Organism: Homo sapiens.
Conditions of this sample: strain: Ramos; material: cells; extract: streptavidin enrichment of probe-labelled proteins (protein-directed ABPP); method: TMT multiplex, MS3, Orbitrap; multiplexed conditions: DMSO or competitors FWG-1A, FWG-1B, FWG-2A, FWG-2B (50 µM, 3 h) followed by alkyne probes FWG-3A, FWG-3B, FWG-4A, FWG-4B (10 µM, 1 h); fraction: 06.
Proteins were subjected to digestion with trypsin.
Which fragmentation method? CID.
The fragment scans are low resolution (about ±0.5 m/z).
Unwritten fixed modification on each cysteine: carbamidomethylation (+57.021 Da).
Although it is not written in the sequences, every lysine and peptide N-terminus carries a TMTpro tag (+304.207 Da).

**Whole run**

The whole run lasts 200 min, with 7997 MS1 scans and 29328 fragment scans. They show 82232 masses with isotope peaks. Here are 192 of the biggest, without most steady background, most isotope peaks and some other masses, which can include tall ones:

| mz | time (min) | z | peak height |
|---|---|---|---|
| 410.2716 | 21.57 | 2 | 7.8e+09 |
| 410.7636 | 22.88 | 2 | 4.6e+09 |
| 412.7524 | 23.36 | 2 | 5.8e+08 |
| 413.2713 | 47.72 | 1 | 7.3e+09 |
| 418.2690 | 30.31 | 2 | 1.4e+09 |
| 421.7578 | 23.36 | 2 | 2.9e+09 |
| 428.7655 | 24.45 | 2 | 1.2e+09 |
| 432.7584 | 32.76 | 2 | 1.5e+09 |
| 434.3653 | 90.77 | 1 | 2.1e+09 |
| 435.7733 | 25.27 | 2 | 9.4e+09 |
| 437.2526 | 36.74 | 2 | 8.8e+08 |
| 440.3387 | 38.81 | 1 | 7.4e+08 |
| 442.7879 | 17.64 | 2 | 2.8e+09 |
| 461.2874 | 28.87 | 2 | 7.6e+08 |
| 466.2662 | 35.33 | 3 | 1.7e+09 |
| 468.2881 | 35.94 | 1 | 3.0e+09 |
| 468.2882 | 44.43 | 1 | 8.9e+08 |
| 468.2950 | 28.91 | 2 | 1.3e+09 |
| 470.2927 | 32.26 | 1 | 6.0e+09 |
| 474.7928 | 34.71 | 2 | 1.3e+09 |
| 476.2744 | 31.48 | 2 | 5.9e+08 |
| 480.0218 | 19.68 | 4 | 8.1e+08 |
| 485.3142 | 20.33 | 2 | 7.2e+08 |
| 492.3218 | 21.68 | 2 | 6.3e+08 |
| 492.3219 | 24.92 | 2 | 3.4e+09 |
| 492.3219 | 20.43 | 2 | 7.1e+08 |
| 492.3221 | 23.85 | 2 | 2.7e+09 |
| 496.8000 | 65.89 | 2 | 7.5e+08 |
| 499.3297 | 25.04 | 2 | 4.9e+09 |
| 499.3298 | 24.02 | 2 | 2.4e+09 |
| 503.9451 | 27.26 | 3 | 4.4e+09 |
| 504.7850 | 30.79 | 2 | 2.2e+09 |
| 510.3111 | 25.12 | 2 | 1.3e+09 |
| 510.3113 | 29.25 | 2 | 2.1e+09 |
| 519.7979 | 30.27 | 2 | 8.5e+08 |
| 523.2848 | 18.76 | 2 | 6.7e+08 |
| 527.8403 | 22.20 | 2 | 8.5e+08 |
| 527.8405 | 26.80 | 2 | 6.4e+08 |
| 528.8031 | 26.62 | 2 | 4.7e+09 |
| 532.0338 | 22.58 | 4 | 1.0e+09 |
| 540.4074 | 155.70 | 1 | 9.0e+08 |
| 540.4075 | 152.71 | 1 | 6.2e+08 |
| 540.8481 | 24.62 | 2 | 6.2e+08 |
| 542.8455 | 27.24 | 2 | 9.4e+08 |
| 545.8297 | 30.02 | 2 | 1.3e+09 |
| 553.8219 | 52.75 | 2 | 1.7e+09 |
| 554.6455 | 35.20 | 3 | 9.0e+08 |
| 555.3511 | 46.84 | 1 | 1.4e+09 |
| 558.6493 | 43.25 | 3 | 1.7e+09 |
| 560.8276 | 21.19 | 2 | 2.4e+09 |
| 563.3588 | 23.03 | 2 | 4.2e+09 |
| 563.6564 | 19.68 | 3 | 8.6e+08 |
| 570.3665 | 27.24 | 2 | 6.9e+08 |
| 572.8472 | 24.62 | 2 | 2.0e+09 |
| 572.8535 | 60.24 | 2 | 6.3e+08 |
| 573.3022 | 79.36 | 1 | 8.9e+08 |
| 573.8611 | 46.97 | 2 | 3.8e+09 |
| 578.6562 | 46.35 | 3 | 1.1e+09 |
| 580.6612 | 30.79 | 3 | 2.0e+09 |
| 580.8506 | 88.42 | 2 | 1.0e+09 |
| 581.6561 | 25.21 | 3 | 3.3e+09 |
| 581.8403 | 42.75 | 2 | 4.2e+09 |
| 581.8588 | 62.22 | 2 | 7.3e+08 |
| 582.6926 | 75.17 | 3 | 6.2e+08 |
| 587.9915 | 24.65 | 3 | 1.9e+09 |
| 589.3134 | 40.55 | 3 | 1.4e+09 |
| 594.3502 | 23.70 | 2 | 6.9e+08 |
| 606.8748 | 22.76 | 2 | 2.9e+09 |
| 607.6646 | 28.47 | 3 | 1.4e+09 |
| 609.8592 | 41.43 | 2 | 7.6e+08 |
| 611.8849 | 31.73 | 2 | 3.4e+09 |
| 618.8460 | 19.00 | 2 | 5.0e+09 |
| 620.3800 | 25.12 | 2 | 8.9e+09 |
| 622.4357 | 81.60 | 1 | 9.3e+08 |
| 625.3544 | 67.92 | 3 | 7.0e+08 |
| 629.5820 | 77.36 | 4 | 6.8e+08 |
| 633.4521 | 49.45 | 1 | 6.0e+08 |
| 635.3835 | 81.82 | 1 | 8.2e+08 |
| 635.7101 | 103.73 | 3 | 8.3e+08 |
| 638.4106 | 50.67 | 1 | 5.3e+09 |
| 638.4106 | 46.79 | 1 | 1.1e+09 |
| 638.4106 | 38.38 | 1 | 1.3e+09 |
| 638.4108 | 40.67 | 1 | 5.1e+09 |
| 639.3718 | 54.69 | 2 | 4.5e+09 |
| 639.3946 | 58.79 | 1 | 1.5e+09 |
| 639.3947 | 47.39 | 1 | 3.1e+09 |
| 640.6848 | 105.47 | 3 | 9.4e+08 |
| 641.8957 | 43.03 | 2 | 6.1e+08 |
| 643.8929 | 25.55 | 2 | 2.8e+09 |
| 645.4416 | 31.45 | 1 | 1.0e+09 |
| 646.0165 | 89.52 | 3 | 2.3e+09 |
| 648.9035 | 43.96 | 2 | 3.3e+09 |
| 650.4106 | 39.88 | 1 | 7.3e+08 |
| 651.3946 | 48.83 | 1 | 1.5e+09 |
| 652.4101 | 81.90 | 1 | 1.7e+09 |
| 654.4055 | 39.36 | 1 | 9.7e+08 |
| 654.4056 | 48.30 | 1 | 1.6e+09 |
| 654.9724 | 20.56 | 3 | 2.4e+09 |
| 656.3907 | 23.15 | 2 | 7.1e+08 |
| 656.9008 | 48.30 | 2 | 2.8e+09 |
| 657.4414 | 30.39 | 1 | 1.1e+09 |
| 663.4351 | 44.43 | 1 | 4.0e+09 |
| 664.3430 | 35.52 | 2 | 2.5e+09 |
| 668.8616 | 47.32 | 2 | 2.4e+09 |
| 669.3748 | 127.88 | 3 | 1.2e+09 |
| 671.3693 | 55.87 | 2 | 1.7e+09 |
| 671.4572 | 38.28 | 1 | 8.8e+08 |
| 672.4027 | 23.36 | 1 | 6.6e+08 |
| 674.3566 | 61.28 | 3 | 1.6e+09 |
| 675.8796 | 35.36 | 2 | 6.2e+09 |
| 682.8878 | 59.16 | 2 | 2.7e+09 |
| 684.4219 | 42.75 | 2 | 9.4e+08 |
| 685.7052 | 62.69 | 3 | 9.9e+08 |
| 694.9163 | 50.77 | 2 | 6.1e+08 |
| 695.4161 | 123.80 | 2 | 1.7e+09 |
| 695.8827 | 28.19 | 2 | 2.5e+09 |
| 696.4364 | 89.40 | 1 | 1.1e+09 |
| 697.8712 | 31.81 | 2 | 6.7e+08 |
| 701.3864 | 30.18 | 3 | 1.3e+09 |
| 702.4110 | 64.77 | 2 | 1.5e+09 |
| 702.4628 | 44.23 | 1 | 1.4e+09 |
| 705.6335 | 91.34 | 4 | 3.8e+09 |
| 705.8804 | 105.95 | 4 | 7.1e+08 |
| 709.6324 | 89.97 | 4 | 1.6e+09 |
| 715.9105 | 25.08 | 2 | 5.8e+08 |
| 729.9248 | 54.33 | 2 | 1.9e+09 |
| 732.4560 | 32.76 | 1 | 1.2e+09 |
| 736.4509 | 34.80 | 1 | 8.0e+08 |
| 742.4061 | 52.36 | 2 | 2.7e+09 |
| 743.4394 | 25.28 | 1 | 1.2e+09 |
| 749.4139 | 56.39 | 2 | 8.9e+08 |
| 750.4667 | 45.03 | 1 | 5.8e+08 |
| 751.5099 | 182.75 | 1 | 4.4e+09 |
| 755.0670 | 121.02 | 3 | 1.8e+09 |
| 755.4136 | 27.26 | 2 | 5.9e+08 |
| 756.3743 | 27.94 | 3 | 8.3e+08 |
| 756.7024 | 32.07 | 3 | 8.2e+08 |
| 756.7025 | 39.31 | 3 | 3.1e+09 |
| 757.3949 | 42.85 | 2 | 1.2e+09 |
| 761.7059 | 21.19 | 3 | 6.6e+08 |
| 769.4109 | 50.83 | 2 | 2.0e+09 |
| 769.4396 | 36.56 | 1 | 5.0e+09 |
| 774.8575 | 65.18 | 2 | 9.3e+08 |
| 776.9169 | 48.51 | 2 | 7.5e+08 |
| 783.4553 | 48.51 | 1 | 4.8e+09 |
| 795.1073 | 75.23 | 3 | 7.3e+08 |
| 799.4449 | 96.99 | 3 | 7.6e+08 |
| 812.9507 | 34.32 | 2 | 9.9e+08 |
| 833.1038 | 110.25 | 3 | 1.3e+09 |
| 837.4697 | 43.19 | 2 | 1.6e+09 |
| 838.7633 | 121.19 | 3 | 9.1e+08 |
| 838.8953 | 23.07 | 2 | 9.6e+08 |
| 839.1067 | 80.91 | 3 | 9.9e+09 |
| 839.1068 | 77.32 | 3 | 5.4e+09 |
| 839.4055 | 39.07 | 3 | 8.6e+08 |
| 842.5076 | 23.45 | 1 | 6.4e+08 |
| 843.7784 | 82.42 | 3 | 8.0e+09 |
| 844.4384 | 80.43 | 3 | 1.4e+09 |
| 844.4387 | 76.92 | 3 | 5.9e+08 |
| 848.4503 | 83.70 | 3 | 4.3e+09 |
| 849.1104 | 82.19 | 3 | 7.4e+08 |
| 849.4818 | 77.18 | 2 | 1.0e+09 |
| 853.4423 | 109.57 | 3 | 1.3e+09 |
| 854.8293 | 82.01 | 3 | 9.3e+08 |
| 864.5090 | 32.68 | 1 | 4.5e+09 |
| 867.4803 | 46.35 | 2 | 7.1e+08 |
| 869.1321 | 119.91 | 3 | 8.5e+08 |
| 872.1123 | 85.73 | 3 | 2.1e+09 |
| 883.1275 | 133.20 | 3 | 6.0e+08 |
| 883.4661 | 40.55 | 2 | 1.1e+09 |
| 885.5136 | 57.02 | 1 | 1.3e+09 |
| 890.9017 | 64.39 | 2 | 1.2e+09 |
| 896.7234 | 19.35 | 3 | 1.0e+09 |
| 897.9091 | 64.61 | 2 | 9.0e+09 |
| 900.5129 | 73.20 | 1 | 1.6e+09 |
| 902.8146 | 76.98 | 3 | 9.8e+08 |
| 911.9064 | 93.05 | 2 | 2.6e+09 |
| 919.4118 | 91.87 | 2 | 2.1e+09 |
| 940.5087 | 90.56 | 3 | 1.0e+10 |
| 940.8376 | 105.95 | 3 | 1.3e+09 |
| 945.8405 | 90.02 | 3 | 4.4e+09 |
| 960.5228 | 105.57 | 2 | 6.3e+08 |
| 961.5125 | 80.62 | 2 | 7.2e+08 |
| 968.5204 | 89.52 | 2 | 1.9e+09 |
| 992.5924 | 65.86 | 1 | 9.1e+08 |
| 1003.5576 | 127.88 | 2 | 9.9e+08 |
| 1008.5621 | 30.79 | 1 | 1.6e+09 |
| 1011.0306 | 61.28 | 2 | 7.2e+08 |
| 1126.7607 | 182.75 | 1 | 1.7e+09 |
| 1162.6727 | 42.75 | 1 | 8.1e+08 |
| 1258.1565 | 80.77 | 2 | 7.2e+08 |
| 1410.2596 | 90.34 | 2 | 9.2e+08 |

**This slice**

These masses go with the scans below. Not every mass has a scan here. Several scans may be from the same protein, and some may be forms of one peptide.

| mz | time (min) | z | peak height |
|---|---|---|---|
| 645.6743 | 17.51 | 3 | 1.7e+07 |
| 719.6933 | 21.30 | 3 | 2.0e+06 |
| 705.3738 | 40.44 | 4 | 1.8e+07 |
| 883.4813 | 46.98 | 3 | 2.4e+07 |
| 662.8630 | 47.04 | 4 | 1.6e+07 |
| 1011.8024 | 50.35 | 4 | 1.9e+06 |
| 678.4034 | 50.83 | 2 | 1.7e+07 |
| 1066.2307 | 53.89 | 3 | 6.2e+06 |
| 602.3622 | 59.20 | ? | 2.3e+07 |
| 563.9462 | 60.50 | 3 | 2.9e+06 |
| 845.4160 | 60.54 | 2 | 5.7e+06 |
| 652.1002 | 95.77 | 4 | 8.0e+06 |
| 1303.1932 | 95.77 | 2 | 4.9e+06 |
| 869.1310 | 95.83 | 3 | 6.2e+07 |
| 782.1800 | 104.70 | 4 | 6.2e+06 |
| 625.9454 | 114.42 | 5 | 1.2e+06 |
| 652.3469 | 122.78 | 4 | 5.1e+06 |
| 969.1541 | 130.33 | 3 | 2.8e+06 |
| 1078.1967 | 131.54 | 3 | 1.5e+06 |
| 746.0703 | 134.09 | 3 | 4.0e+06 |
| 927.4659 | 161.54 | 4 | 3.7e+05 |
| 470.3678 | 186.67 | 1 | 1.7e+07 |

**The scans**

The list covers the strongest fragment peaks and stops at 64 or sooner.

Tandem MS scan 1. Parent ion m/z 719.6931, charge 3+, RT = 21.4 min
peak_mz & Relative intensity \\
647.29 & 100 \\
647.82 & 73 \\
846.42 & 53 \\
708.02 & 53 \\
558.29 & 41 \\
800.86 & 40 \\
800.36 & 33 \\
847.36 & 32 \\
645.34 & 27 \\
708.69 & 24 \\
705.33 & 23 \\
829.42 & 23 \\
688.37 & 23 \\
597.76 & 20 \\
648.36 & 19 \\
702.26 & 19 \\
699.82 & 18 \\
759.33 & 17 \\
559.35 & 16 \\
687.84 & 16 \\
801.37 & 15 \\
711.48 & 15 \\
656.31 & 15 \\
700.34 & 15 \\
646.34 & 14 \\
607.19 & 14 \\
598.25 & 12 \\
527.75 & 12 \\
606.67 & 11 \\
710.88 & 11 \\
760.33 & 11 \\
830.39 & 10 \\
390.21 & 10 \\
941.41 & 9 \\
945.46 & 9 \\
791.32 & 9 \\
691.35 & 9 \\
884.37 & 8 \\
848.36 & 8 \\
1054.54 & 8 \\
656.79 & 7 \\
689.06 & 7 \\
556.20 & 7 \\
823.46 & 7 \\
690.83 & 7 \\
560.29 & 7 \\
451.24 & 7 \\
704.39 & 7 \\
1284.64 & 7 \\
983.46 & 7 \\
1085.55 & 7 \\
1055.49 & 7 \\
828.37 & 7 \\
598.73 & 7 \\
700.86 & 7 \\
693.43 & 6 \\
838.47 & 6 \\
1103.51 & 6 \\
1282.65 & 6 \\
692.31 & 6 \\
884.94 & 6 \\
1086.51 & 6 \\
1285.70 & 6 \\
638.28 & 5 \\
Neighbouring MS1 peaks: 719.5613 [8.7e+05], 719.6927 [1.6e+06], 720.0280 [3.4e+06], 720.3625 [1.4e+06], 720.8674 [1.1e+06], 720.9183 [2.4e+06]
Rank 1: SSGSSSSGLGTVSNSPASQR (90%)
Peak labels: b(12)-H2O++ = 647.29, y(8) = 846.42, y(5) = 558.29, b(15)++ = 800.86, y(8) M+1 = 847.36, y(6) = 645.34, y(8)-NH3 = 829.42, b(11)-H2O++ = 597.76, b(13)++ = 699.82, y(7) = 759.33, y(5) M+1 = 559.35, b(12)++ = 656.31, y(6) M+1 = 646.34, b(11)++ = 607.19, y(7) M+1 = 760.33, y(8)-NH3 M+1 = 830.39, y(3) = 390.21, b(8) = 941.41, y(9) = 945.46, b(7) or b(17)++ = 884.37, b(9) = 1054.54, b(10)++ = 556.20, b(13)-H2O++ = 690.83, a(2) = 451.24, y(11)-H2O = 1085.55, y(8)-H2O = 828.37, y(11) = 1103.51

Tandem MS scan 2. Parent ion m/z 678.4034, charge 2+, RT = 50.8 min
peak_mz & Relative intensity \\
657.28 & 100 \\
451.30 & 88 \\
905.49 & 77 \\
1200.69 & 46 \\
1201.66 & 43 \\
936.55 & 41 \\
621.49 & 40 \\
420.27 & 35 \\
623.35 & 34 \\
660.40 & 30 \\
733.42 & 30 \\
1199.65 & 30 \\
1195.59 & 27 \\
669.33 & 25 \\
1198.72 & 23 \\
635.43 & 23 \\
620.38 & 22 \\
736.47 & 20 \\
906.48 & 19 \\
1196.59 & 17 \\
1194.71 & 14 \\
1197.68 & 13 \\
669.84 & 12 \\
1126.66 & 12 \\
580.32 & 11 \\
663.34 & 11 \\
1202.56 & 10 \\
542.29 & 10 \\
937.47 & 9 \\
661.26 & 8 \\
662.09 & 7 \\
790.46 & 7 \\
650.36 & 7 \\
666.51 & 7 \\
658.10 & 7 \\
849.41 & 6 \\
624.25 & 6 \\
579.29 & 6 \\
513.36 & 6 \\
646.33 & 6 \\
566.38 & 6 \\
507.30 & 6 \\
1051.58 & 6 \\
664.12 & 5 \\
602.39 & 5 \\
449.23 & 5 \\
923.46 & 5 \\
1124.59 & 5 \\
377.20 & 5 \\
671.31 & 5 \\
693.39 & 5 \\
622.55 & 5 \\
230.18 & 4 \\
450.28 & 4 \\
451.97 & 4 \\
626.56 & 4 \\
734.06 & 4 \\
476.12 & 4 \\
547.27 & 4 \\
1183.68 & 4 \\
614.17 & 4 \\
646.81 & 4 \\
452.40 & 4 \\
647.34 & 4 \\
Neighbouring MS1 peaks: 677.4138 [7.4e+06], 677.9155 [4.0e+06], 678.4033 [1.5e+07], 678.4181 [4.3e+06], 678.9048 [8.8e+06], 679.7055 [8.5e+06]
Rank 1: DSLLGDK (95%)
Peak labels: y(1) = 451.30, b(6) = 905.49, y(6) = 936.55, b(1) = 420.27, y(3) = 623.35, b(4) = 733.42, p-H2O++ = 669.33, b(3) = 620.38, y(4) = 736.47, b(6) M+1 = 906.48, y(6) M+1 = 937.47, b(5) = 790.46, y(3) M+1 = 624.25, y(2) = 566.38, b(2) = 507.30, b(3)-H2O = 602.39

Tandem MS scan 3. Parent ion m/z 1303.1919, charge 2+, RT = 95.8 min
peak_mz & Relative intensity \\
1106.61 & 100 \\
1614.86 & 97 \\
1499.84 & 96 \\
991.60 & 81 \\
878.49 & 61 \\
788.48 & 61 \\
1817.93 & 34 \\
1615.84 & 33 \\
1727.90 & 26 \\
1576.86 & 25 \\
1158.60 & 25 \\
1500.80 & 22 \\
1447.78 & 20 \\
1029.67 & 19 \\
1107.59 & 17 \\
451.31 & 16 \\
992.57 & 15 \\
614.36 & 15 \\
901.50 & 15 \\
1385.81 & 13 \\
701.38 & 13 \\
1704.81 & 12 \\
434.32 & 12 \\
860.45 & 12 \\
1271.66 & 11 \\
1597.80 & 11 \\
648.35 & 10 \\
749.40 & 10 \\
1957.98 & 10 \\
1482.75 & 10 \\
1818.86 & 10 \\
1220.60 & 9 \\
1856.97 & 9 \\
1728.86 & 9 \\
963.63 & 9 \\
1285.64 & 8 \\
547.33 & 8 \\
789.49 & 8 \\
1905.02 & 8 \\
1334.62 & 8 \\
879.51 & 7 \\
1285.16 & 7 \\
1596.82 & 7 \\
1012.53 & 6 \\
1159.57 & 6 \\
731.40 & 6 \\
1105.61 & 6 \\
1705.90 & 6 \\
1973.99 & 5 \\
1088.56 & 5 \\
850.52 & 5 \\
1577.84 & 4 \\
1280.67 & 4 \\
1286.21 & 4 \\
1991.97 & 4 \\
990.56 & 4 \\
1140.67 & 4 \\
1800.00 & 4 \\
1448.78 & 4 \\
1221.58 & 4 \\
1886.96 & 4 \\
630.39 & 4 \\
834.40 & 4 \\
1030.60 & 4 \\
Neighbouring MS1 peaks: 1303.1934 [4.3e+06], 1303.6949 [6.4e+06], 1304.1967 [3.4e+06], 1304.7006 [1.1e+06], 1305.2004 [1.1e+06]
Rank 1: ELTTEIDNNIEQISSYK (99%)
Peak labels: b(7) = 1106.61, y(11) = 1614.86, y(10) = 1499.84, b(6) = 991.60, b(5) = 878.49, y(4) = 788.48, b(13) = 1817.93, y(11) M+1 = 1615.84, y(12) = 1727.90, b(11) = 1576.86, y(7) = 1158.60, y(10) M+1 = 1500.80, b(10) = 1447.78, y(6) = 1029.67, b(7) M+1 = 1107.59, y(1) = 451.31, b(6) M+1 = 992.57, y(2) = 614.36, y(5) = 901.50, y(9) = 1385.81, y(3) = 701.38, b(12) = 1704.81, b(1) = 434.32, b(5)-H2O = 860.45, y(8) = 1271.66, y(11)-NH3 = 1597.80, b(3) = 648.35, b(4) = 749.40, y(14) = 1957.98, y(10)-NH3 = 1482.75, b(13) M+1 = 1818.86, b(8) = 1220.60, y(13) = 1856.97, y(12) M+1 = 1728.86, a(6) = 963.63, b(2) = 547.33, y(4) M+1 = 789.49, b(14) = 1905.02, b(9) = 1334.62, b(5) M+1 = 879.51, y(11)-H2O = 1596.82, y(6)-NH3 = 1012.53, y(7) M+1 = 1159.57, b(4)-H2O = 731.40, b(12) M+1 = 1705.90, b(15)-H2O = 1973.99, b(7)-H2O = 1088.56, a(5) = 850.52, b(11) M+1 = 1577.84, b(15) = 1991.97, y(7)-H2O = 1140.67, b(13)-H2O = 1800.00, b(10) M+1 = 1448.78, b(8) M+1 = 1221.58, b(14)-H2O = 1886.96, b(3)-H2O = 630.39, y(6) M+1 = 1030.60

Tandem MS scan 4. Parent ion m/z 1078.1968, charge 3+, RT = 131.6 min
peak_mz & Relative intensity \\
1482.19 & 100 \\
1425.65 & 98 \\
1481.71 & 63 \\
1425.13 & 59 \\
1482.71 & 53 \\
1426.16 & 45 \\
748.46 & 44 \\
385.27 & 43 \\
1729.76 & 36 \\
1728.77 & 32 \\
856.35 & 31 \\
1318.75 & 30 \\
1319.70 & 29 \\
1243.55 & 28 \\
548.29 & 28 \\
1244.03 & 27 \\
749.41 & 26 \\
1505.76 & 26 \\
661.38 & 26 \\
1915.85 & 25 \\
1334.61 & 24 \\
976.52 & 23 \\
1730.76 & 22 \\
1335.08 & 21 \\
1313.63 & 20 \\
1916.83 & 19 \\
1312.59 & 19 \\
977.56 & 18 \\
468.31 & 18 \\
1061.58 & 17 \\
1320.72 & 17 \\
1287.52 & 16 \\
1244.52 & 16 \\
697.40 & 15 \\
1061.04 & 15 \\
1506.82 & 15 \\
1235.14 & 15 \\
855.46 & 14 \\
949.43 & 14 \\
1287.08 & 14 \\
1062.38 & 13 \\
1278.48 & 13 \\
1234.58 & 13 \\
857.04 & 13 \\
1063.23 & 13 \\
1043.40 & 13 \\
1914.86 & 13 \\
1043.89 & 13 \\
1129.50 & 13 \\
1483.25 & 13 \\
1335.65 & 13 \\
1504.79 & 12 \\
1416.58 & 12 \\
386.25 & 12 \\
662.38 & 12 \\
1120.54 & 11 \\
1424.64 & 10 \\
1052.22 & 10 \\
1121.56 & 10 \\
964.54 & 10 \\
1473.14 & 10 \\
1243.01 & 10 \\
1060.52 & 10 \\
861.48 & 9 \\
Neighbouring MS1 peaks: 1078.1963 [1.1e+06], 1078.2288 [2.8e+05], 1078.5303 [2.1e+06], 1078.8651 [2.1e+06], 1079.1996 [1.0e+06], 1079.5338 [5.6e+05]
Rank 1: YTQGTGGDEVDDSVSVNDIDLSLYIPR (90%)
Peak labels: b(25)++ = 1481.71, b(24)++ = 1425.13, y(6) = 748.46, y(3) = 385.27, b(14) M+1 = 1729.76, b(14) = 1728.77, b(14)-H2O++ = 856.35, y(11) = 1318.75, y(11) M+1 = 1319.70, b(21)++ = 1243.55, y(4) = 548.29, y(6) M+1 = 749.41, y(5) = 661.38, y(8) = 976.52, b(10) M+1 = 1313.63, b(10) = 1312.59, y(8) M+1 = 977.56, b(1) = 468.31, b(3) = 697.40, b(5) = 855.46, b(22)++ = 1287.08, b(16) = 1914.86, b(19)++ = 1129.50, y(13) = 1504.79, y(3) M+1 = 386.25, y(5) M+1 = 662.38, y(7) = 861.48

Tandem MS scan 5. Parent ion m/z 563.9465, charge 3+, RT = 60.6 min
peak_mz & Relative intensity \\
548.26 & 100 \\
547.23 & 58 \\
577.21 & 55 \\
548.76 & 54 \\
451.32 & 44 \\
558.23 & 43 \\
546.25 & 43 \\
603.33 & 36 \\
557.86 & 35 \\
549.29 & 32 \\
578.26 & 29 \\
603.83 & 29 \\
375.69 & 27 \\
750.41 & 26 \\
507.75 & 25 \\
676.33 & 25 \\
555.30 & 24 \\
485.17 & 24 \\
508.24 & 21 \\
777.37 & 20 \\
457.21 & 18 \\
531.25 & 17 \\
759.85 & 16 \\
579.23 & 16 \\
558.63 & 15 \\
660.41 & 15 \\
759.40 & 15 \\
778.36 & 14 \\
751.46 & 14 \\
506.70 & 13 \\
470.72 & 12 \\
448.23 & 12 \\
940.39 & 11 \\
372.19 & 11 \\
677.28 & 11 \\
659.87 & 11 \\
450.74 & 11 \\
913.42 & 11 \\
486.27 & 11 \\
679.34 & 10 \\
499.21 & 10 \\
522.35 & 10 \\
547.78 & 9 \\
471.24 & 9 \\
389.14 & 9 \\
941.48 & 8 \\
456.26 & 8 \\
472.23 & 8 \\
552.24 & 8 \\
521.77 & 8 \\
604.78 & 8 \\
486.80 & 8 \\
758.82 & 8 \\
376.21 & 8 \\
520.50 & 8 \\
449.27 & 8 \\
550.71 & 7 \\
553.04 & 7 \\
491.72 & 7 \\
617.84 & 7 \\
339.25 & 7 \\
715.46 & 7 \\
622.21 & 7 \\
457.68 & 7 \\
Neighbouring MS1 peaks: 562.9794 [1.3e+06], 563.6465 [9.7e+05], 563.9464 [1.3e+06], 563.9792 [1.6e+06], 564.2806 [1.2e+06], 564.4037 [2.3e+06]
Rank 1: ENMAYTVECLR (99%)
Peak labels: b(2) = 548.26, y(4) = 577.21, p-H2O+++ = 558.23, b(4) = 750.41, b(6)++ = 507.75, y(5) = 676.33, y(6) = 777.37, b(5)++ = 457.21, b(2)-NH3 = 531.25, b(4) M+1 = 751.46, y(8)++ = 506.70, y(7)++ = 470.72, y(3) = 448.23, y(7) = 940.39, y(5) M+1 = 677.28, b(5) = 913.42, b(3) = 679.34, y(6)++ = 389.14, y(7) M+1 = 941.48, b(10)++ = 758.82

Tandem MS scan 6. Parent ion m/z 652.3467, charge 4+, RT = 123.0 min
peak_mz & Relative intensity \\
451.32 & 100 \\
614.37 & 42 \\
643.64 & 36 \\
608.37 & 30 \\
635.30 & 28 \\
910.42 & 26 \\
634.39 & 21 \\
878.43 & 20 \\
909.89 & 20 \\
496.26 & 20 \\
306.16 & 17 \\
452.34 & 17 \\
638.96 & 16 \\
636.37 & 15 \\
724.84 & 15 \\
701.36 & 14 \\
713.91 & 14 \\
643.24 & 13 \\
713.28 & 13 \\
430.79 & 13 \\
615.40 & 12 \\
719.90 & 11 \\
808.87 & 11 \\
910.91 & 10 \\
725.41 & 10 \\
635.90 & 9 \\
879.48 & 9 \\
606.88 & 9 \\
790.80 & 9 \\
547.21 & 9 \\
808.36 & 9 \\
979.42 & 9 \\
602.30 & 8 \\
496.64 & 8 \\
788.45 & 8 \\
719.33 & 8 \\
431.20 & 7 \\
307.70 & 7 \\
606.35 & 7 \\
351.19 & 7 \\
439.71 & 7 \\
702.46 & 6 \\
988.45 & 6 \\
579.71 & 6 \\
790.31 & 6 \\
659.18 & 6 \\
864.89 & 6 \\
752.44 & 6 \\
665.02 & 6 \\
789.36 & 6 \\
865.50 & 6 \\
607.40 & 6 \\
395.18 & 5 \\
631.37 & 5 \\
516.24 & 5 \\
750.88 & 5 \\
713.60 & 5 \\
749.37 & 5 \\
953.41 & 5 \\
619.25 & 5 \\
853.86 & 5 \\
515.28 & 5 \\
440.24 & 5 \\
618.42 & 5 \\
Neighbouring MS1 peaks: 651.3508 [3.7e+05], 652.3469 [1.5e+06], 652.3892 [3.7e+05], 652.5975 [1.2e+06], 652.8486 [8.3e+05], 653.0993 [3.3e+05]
Relative to scan 3, this peptide measures about 0.99 Da heavier. Recurring here: that scan's b(2), b(4), b(5), y(1), y(2), y(3) and y(4).
Rank 1: ELTTEIDN[Deamidated]NIEQISSYK (50%); or ELTTEIDNN[Deamidated]IEQISSYK (45%)
The doubt is over which residue is modified.
Peak labels, assuming the first: y(1) = 451.32, y(2) = 614.37, b(13)++ = 910.42, b(5) = 878.43, y(1) M+1 = 452.34, b(10)++ = 724.84, y(3) = 701.36, y(2) M+1 = 615.40, y(11)++ = 808.87, b(5) M+1 = 879.48, b(2) = 547.21, b(8)-H2O++ = 602.30, y(4) = 788.45, y(2)++ = 307.70, y(3)++ = 351.19, y(3) M+1 = 702.46, y(12)++ = 864.89, y(10)++ = 750.88, b(4) = 749.37, y(6)++ = 515.28

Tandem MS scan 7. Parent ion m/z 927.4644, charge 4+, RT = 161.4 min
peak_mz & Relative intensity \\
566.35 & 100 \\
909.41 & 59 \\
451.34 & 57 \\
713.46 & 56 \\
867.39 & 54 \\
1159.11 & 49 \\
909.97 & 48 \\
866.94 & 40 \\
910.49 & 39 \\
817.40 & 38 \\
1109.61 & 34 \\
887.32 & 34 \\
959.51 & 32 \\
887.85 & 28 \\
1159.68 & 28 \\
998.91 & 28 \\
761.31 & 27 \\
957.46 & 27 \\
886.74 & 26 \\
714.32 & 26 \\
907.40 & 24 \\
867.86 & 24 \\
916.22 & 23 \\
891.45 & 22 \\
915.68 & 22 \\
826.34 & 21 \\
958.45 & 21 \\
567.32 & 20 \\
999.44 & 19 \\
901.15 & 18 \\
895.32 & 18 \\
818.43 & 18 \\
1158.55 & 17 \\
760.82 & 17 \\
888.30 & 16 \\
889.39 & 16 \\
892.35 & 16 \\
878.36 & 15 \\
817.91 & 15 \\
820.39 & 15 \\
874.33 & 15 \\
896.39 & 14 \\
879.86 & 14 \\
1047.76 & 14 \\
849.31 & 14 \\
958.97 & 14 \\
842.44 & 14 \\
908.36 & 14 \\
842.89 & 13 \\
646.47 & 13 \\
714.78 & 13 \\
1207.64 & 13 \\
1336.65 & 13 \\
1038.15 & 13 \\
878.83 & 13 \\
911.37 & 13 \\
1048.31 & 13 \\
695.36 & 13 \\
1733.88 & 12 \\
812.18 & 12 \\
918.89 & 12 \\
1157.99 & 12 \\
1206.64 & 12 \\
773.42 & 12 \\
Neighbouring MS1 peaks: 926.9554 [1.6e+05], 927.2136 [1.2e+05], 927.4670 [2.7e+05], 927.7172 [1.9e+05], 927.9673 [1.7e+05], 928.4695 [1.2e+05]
Rank 1: DSVSGELTLEGGALVLADQGVCCIDEFDK as its M+1 isotope (40%); or DSVSGELTLEGGALVLADQ[Deamidated]GVCCIDEFDK (20%); or other (40%)
A deamidated peptide is hard to tell from a heavier isotope of the unmodified one.
Peak labels, assuming the first: y(2) = 566.35, y(1) = 451.34, y(3) = 713.46, b(15)++ = 867.39, b(21)++ = 1159.11, b(14)++ = 817.40, b(17)++ = 959.51, y(5) = 957.46, y(3) M+1 = 714.32, y(5) M+1 = 958.45, y(2) M+1 = 567.32, y(4) = 842.44, y(3)-H2O = 695.36, y(18)++ = 1157.99, b(9) = 1206.64

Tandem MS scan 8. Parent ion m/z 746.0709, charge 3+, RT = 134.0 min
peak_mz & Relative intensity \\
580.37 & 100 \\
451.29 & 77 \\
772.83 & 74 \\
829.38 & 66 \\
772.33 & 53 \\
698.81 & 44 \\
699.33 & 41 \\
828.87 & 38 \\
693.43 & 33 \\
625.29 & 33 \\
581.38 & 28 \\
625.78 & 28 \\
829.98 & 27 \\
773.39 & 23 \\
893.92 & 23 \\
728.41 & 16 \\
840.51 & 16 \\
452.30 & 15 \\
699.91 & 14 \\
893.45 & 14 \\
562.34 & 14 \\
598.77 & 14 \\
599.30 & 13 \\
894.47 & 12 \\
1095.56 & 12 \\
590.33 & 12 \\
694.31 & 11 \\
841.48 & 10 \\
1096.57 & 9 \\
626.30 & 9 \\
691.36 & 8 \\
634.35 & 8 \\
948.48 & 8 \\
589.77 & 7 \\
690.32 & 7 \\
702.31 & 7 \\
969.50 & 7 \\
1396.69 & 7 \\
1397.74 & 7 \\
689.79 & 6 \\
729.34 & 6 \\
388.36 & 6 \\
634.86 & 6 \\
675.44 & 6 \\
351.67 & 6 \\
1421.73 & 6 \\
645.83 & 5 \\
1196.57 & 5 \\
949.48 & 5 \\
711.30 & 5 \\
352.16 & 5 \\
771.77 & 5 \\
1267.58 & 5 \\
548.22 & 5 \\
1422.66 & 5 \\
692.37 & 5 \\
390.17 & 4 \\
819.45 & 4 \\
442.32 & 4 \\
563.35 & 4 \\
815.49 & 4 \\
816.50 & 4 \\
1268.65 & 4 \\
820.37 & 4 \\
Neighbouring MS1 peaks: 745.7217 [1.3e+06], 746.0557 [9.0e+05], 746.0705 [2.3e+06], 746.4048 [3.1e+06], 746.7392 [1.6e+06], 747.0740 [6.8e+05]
Rank 1: ASEVQEFTAEFLEK (99%)
Peak labels: y(2) = 580.37, y(1) = 451.29, b(11)++ = 772.83, b(12)++ = 829.38, b(10)++ = 698.81, y(3) = 693.43, b(9)-H2O++ = 625.29, y(2) M+1 = 581.38, b(13)++ = 893.92, y(4) = 840.51, y(1) M+1 = 452.30, y(2)-H2O or y(7)-H2O++ = 562.34, b(8)++ = 598.77, b(7) = 1095.56, y(3) M+1 = 694.31, y(4) M+1 = 841.48, b(7) M+1 = 1096.57, b(4) = 691.36, b(9)++ = 634.35, b(6) = 948.48, b(8)-H2O++ = 589.77, y(5) = 969.50, b(10) = 1396.69, b(10) M+1 = 1397.74, y(3)-H2O = 675.44, b(8) = 1196.57, b(6) M+1 = 949.48, b(9) = 1267.58, b(7)++ = 548.22, b(4) M+1 = 692.37, b(5) = 819.45, b(9) M+1 = 1268.65

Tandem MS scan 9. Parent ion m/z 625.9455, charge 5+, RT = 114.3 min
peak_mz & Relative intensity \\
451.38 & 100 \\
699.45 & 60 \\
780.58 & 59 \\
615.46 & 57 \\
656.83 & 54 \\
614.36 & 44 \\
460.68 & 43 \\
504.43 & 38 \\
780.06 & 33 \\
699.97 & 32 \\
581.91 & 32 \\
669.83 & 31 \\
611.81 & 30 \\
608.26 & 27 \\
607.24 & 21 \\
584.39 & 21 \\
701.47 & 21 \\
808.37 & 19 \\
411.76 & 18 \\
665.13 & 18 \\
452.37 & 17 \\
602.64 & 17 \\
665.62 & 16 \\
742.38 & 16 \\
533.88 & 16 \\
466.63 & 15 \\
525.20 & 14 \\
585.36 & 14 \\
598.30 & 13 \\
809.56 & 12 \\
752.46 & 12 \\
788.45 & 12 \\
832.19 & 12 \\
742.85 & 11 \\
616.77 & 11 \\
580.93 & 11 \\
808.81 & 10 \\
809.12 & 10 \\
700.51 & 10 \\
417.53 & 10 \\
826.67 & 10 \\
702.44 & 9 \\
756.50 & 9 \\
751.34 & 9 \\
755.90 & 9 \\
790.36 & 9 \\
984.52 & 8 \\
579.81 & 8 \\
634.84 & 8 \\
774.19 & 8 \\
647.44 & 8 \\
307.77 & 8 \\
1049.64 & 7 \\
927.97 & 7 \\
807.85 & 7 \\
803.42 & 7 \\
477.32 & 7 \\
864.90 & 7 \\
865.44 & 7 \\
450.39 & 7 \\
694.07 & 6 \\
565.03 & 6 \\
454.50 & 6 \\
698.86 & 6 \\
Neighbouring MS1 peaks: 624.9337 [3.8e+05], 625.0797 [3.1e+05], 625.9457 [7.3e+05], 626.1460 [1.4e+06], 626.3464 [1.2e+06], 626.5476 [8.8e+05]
Compared with scan 3, the neutral mass is about 520.32 Da heavier. Shared peaks include scan 3's y(1), y(2), y(3) and y(4).
Rank 1: SKELTTEIDNN[Deamidated]IEQISSYK (60%); or SKELTTEIDN[Deamidated]NIEQISSYK (35%)
The doubt is over which residue is modified.
Peak labels, assuming the first: y(1) = 451.38, b(7)++ = 699.45, y(2) = 614.36, b(5)++ = 584.39, y(3) = 701.47, y(11)++ = 808.37, y(1) M+1 = 452.37, b(4)++ = 533.88, y(4) = 788.45, y(3) M+1 = 702.44, y(10)++ = 751.34, b(8)++ = 755.90, b(12)++ = 984.52, b(6)++ = 634.84, y(2)++ = 307.77, b(11)++ = 927.97, b(3)++ = 477.32, y(12)++ = 864.90, y(9)++ = 694.07

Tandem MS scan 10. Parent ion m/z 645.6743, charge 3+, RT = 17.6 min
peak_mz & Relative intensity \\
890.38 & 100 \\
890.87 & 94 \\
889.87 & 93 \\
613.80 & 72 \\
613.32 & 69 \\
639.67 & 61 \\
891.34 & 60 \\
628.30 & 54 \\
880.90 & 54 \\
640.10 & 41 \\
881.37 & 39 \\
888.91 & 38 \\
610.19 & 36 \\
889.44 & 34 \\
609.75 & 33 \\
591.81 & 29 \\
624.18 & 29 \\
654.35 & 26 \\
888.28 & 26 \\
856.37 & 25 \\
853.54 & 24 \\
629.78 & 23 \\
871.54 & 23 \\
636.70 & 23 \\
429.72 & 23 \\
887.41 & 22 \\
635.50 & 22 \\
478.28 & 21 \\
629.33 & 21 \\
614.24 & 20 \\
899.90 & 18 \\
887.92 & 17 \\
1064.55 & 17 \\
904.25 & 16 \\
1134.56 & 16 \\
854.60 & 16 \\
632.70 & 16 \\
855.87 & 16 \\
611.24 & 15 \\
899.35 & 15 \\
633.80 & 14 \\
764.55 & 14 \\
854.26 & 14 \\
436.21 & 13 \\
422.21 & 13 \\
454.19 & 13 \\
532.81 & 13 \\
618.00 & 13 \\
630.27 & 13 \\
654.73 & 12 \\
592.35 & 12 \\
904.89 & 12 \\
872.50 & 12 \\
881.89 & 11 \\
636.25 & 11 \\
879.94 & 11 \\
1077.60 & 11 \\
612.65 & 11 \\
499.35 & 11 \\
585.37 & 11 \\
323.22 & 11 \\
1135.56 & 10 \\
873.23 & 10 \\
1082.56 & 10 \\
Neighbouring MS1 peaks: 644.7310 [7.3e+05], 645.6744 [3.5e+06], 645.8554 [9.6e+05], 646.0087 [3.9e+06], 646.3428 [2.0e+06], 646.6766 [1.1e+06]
Rank 1: GRQPGAPGGPQPPGSDR (90%)
Peak labels: p-H2O+++ = 639.67, y(6) = 628.30, b(16)++ = 880.90, b(11)++ = 654.35, y(8) or b(6)-H2O = 853.54, b(6) = 871.54, y(6) M+1 = 629.33, y(11) = 1064.55, y(11)++ or b(9)-H2O++ = 532.81, b(6) M+1 = 872.50, b(9) = 1082.56

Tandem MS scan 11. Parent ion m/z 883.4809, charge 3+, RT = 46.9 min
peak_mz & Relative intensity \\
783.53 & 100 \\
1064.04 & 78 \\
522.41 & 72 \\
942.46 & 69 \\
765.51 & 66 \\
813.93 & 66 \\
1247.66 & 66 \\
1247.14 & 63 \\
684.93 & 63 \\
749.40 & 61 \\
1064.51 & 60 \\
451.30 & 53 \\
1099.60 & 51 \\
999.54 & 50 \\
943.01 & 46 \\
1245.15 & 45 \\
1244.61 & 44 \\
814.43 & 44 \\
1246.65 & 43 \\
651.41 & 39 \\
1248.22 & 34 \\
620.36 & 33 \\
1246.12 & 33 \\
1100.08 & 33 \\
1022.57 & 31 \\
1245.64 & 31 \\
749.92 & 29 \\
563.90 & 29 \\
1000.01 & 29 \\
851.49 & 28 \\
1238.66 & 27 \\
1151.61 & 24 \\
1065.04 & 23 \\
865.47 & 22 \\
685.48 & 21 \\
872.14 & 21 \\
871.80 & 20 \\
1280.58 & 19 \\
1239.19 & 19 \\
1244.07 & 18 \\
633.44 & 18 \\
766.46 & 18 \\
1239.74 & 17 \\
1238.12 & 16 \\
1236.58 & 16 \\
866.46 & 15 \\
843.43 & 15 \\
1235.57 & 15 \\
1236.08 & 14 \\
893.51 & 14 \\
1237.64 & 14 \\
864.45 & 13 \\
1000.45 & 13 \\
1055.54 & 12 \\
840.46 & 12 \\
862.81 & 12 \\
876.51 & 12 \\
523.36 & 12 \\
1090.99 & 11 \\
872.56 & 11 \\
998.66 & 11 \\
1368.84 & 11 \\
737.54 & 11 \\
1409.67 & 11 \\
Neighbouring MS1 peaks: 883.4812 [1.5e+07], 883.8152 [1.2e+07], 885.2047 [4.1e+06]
Rank 1: KNFQLEEEEQNEAK (99%)
Peak labels: b(12)++ = 1064.04, y(2) = 522.41, b(10)++ = 942.46, y(4) = 765.51, b(8)++ = 813.93, b(6)++ = 684.93, b(7)++ = 749.40, y(1) = 451.30, b(13)++ = 1099.60, b(11)++ = 999.54, y(3) = 651.41, b(5)++ = 620.36, y(6) = 1022.57, b(4)++ = 563.90, b(2) = 851.49, y(7) = 1151.61, y(8) = 1280.58, y(3)-H2O = 633.44, y(4) M+1 = 766.46, y(5) = 893.51, y(5)-NH3 = 876.51, y(2) M+1 = 523.36, b(3) = 998.66, b(6) = 1368.84, b(1) = 737.54, y(9) = 1409.67

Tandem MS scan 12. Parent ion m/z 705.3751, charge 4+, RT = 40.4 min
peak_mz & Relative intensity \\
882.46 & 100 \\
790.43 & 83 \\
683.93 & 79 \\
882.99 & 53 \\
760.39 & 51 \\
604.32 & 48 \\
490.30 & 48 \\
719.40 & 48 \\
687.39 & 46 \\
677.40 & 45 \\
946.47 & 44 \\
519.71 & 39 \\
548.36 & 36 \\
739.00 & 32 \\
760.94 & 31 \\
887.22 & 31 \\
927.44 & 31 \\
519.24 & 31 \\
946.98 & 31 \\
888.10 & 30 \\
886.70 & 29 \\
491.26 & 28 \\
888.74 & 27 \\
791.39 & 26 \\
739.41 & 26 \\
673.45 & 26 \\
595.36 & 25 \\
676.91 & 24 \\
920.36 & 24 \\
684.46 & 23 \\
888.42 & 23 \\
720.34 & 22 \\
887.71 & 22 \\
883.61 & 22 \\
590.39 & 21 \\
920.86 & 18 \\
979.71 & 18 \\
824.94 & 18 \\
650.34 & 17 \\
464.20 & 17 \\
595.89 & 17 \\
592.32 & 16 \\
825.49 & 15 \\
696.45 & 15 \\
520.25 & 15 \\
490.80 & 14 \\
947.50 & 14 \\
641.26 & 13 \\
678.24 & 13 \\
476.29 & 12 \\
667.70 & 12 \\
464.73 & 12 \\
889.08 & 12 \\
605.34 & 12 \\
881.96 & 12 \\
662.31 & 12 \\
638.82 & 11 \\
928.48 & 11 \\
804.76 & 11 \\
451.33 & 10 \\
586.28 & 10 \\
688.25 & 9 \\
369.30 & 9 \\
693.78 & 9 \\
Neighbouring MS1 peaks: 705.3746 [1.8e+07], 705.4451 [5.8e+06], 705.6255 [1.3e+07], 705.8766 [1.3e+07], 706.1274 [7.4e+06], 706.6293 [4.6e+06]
Rank 1: KLEPLSQDEDQHADLTQSR (99%)
Peak labels: b(10)++ or b(18)+++ = 882.46, y(7) = 790.43, b(8)++ = 760.39, y(5) = 604.32, b(3)++ = 490.30, y(6) = 719.40, b(11)++ = 946.47, y(8) = 927.44, y(4) = 491.26, y(7) M+1 = 791.39, b(5)++ = 595.36, y(16)++ = 920.36, y(6) M+1 = 720.34, b(3) = 979.71, b(9)++ = 824.94, y(11)++ = 650.34, y(5) M+1 = 605.34, y(8) M+1 = 928.48, b(1)++ = 369.30

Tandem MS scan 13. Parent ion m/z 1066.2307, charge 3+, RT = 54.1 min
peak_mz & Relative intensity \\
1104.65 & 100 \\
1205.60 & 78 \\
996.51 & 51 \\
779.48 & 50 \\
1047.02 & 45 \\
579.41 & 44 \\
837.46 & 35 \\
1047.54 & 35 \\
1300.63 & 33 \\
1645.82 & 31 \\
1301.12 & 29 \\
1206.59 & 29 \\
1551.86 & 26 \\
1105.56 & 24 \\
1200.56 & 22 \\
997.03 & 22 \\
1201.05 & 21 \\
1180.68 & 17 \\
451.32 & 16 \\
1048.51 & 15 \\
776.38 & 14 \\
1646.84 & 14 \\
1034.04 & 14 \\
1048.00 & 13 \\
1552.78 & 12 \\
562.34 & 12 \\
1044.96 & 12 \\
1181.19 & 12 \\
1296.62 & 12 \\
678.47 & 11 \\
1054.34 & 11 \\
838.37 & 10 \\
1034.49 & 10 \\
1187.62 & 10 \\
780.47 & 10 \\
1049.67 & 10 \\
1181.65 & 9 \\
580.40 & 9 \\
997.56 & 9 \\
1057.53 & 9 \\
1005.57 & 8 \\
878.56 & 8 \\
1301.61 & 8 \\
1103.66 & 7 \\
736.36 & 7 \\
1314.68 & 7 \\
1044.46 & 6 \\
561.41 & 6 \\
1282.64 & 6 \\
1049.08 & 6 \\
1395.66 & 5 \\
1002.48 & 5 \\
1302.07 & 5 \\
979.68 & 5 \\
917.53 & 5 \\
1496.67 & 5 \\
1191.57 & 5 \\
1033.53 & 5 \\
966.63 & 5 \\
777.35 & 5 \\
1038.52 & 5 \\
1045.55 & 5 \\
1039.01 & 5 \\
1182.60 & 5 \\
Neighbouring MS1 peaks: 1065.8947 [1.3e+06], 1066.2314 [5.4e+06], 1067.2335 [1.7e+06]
Rank 1: DSTQTPAVTPQSQPATTDSTVTVQK (99%)
Peak labels: b(8) = 1104.65, b(9) = 1205.60, y(16)++ = 996.51, y(4) = 779.48, y(17)++ = 1047.02, y(2) = 579.41, b(5) = 837.46, b(23)-H2O++ = 1300.63, b(13) = 1645.82, b(9) M+1 = 1206.59, y(12) = 1551.86, b(8) M+1 = 1105.56, b(21)-H2O++ = 1200.56, y(20)++ = 1180.68, y(1) = 451.32, y(12)++ = 776.38, b(13) M+1 = 1646.84, y(12) M+1 = 1552.78, y(2)-NH3 = 562.34, y(3) = 678.47, b(5) M+1 = 838.37, b(9)-H2O = 1187.62, y(4) M+1 = 780.47, y(8) = 1181.65, y(2) M+1 = 580.40, b(7) = 1005.57, y(5) = 878.56, b(4) = 736.36, y(2)-H2O = 561.41, y(9) = 1282.64, y(6) = 979.68, b(6)-NH3 = 917.53, y(8) M+1 = 1182.60

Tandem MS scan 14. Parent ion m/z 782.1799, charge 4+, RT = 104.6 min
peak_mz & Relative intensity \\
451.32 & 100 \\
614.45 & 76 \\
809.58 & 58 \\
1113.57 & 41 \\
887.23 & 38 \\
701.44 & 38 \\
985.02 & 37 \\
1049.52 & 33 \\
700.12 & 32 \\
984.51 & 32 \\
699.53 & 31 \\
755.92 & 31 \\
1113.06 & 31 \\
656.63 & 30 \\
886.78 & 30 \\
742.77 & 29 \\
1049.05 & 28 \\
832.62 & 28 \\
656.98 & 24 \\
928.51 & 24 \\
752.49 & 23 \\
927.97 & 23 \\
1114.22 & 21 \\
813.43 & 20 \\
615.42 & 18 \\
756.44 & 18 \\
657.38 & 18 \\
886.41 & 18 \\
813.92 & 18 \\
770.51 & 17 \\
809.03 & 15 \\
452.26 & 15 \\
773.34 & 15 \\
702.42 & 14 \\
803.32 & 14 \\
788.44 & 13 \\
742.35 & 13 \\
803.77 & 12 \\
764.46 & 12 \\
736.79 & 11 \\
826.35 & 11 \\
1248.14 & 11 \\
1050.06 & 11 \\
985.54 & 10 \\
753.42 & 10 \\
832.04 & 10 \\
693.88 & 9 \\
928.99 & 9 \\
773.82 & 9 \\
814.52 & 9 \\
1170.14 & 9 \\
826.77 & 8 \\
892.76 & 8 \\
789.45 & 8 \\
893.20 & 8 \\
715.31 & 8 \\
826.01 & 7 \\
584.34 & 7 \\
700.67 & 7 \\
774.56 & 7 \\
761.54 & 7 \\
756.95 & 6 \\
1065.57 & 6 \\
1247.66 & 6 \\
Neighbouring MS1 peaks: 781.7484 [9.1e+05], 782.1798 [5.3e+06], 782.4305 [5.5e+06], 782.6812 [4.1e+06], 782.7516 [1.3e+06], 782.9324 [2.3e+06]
Compared with scan 3, this peptide measures about 520.32 Da heavier. The peaks in common include that scan's y(1), y(2), y(3) and y(4).
Rank 1: SKELTTEIDNN[Deamidated]IEQISSYK (70%); or SKELTTEIDN[Deamidated]NIEQISSYK (25%)
The doubt is over which residue is modified.
Peak labels, assuming the first: y(1) = 451.32, y(2) = 614.45, b(14)++ = 1113.57, y(3) = 701.44, b(12)++ = 985.02, b(13)++ = 1049.52, b(7)++ = 699.53, b(8)++ = 755.92, b(11)++ = 927.97, b(9)++ = 813.43, y(2) M+1 = 615.42, y(4)-H2O = 770.51, y(1) M+1 = 452.26, y(3) M+1 = 702.42, y(4) = 788.44, y(9)++ = 693.88, y(4) M+1 = 789.45, b(5)++ = 584.34, b(17)-H2O++ = 1247.66

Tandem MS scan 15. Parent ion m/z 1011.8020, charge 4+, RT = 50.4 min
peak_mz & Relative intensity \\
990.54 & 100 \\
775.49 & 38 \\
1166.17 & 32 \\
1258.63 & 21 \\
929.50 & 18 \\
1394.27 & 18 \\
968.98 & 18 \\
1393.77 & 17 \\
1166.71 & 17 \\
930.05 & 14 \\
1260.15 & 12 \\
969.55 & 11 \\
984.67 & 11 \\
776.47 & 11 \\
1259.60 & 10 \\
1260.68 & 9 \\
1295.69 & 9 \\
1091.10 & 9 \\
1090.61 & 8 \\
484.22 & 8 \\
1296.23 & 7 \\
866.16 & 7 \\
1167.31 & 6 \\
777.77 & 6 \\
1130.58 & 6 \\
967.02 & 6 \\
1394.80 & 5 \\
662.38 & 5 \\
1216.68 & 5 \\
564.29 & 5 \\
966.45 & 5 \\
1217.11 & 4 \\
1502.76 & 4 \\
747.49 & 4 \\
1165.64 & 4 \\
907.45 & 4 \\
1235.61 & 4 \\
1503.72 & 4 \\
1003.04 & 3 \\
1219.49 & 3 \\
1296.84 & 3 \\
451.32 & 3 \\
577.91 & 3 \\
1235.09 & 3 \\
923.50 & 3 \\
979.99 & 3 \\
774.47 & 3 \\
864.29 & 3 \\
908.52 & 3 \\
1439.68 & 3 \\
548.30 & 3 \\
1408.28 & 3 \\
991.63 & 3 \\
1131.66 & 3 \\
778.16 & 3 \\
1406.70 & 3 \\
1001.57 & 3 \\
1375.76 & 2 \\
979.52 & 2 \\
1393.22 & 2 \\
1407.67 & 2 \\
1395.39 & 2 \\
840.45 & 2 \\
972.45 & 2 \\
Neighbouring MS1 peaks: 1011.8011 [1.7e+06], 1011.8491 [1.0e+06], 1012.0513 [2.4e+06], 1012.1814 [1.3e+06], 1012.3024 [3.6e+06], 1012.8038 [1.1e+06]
Rank 1: AGDNIPEEQPVASTPTTVSDGENKKDK (99%)
Peak labels: b(5) = 775.49, y(13)++ = 1166.17, b(9) = 1258.63, y(18)+++ = 929.50, y(18)++ = 1394.27, y(15)++ = 1260.15, b(5) M+1 = 776.47, b(9) M+1 = 1259.60, y(16)++ = 1295.69, y(22)+++ = 1090.61, b(8) = 1130.58, b(4) = 662.38, y(14)++ = 1216.68, y(1) = 451.32, b(8) M+1 = 1131.66, b(7) = 1001.57

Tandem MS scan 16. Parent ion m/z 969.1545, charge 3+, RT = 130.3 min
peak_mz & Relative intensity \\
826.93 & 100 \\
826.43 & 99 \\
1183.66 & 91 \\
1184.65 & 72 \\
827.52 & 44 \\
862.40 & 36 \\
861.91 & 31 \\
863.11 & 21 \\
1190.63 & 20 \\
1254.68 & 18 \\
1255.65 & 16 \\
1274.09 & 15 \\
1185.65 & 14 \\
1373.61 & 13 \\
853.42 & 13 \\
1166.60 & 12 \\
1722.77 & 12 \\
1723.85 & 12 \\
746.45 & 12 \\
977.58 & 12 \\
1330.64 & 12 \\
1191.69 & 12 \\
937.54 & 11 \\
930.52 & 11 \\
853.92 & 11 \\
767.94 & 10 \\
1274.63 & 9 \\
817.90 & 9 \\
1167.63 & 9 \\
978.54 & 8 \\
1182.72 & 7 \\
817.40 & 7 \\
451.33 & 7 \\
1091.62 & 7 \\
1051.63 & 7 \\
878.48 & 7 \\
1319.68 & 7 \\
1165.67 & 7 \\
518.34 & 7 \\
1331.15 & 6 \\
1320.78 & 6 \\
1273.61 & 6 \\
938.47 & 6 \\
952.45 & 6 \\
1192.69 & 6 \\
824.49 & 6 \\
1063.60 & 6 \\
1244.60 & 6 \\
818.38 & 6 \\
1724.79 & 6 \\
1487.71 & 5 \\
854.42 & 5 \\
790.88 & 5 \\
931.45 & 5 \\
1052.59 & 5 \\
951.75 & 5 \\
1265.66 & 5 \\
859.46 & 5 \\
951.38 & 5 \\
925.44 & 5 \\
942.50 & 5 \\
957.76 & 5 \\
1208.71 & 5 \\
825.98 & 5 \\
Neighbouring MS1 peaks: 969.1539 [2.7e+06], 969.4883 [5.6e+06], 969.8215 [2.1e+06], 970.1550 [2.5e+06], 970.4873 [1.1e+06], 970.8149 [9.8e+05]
Rank 1: NVSTGDVNVEM[Oxidation]NAAPGVDLTQLLNN (90%)
Peak labels: b(13)++ = 826.43, y(11) = 1183.66, y(11) M+1 = 1184.65, b(14)++ = 862.40, b(9) = 1190.63, y(12) = 1254.68, y(12) M+1 = 1255.65, b(22)++ = 1274.09, y(11)-NH3 = 1166.60, b(14) = 1722.77, b(14) M+1 = 1723.85, b(5)-NH3 = 746.45, b(7) = 977.58, b(23)++ = 1330.64, b(9) M+1 = 1191.69, y(8) = 930.52, y(11)-NH3 M+1 = 1167.63, b(7) M+1 = 978.54, b(13)-H2O++ = 817.40, b(8) = 1091.62, b(6) = 878.48, b(10) = 1319.68, y(11)-H2O = 1165.67, b(2) = 518.34, b(10) M+1 = 1320.78, b(12)++ = 790.88, y(8) M+1 = 931.45

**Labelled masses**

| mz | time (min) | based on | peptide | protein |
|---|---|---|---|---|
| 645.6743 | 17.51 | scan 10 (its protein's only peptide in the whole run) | GRQPGAPGGPQPPGSDR | SGPP1 (rests on one peptide) |
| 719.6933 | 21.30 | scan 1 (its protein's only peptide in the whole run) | SSGSSSSGLGTVSNSPASQR | PHF8 (rests on one peptide) |
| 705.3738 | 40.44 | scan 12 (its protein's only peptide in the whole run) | KLEPLSQDEDQHADLTQSR | DHPS (rests on one peptide) |
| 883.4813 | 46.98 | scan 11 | KNFQLEEEEQNEAK | NUB1 |
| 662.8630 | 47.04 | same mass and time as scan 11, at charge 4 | KNFQLEEEEQNEAK | NUB1 |
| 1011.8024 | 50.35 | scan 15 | AGDNIPEEQPVASTPTTVSDGENKKDK | TMX2 |
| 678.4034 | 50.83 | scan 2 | DSLLGDK | MCM7 (or a close relative) |
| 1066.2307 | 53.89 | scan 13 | DSTQTPAVTPQSQPATTDSTVTVQK | CPT2 |
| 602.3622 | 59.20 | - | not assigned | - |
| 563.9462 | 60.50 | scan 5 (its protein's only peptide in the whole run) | ENMAYTVECLR | UQCRC2 (rests on one peptide) |
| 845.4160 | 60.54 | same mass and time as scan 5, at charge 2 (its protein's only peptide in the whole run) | ENMAYTVECLR | UQCRC2 (rests on one peptide) |
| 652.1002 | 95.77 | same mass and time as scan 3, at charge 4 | ELTTEIDNNIEQISSYK | KRT10 (or a close relative), a contaminant |
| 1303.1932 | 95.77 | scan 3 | ELTTEIDNNIEQISSYK | KRT10 (or a close relative), a contaminant |
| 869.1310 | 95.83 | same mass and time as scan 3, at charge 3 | ELTTEIDNNIEQISSYK | KRT10 (or a close relative), a contaminant |
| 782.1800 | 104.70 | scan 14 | SKELTTEIDNN[Deamidated]IEQISSYK (site uncertain) | KRT10 (or a close relative), a contaminant |
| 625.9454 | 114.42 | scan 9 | SKELTTEIDNN[Deamidated]IEQISSYK (site uncertain) | KRT10 (or a close relative), a contaminant |
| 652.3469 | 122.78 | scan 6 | ELTTEIDN[Deamidated]NIEQISSYK (site uncertain) | KRT10 (or a close relative), a contaminant |
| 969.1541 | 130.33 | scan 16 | NVSTGDVNVEM[Oxidation]NAAPGVDLTQLLNN | KRT10 (or a close relative), a contaminant |
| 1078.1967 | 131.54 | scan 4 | YTQGTGGDEVDDSVSVNDIDLSLYIPR | ZC3H15 |
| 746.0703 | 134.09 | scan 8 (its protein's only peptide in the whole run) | ASEVQEFTAEFLEK | SHCBP1 (rests on one peptide) |
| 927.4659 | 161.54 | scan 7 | DSVSGELTLEGGALVLADQGVCCIDEFDK as its M+1 isotope (only a guess) | MCM7, if the peptide is right |
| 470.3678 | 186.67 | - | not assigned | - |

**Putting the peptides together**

- Scans 3, 6, 9, 14 and 16: 3 peptides of Keratin, type I cytoskeletal 10 (KRT10, P13645), a common contaminant. These scans cover residues 296-320 and 344-362 of its 584 residues.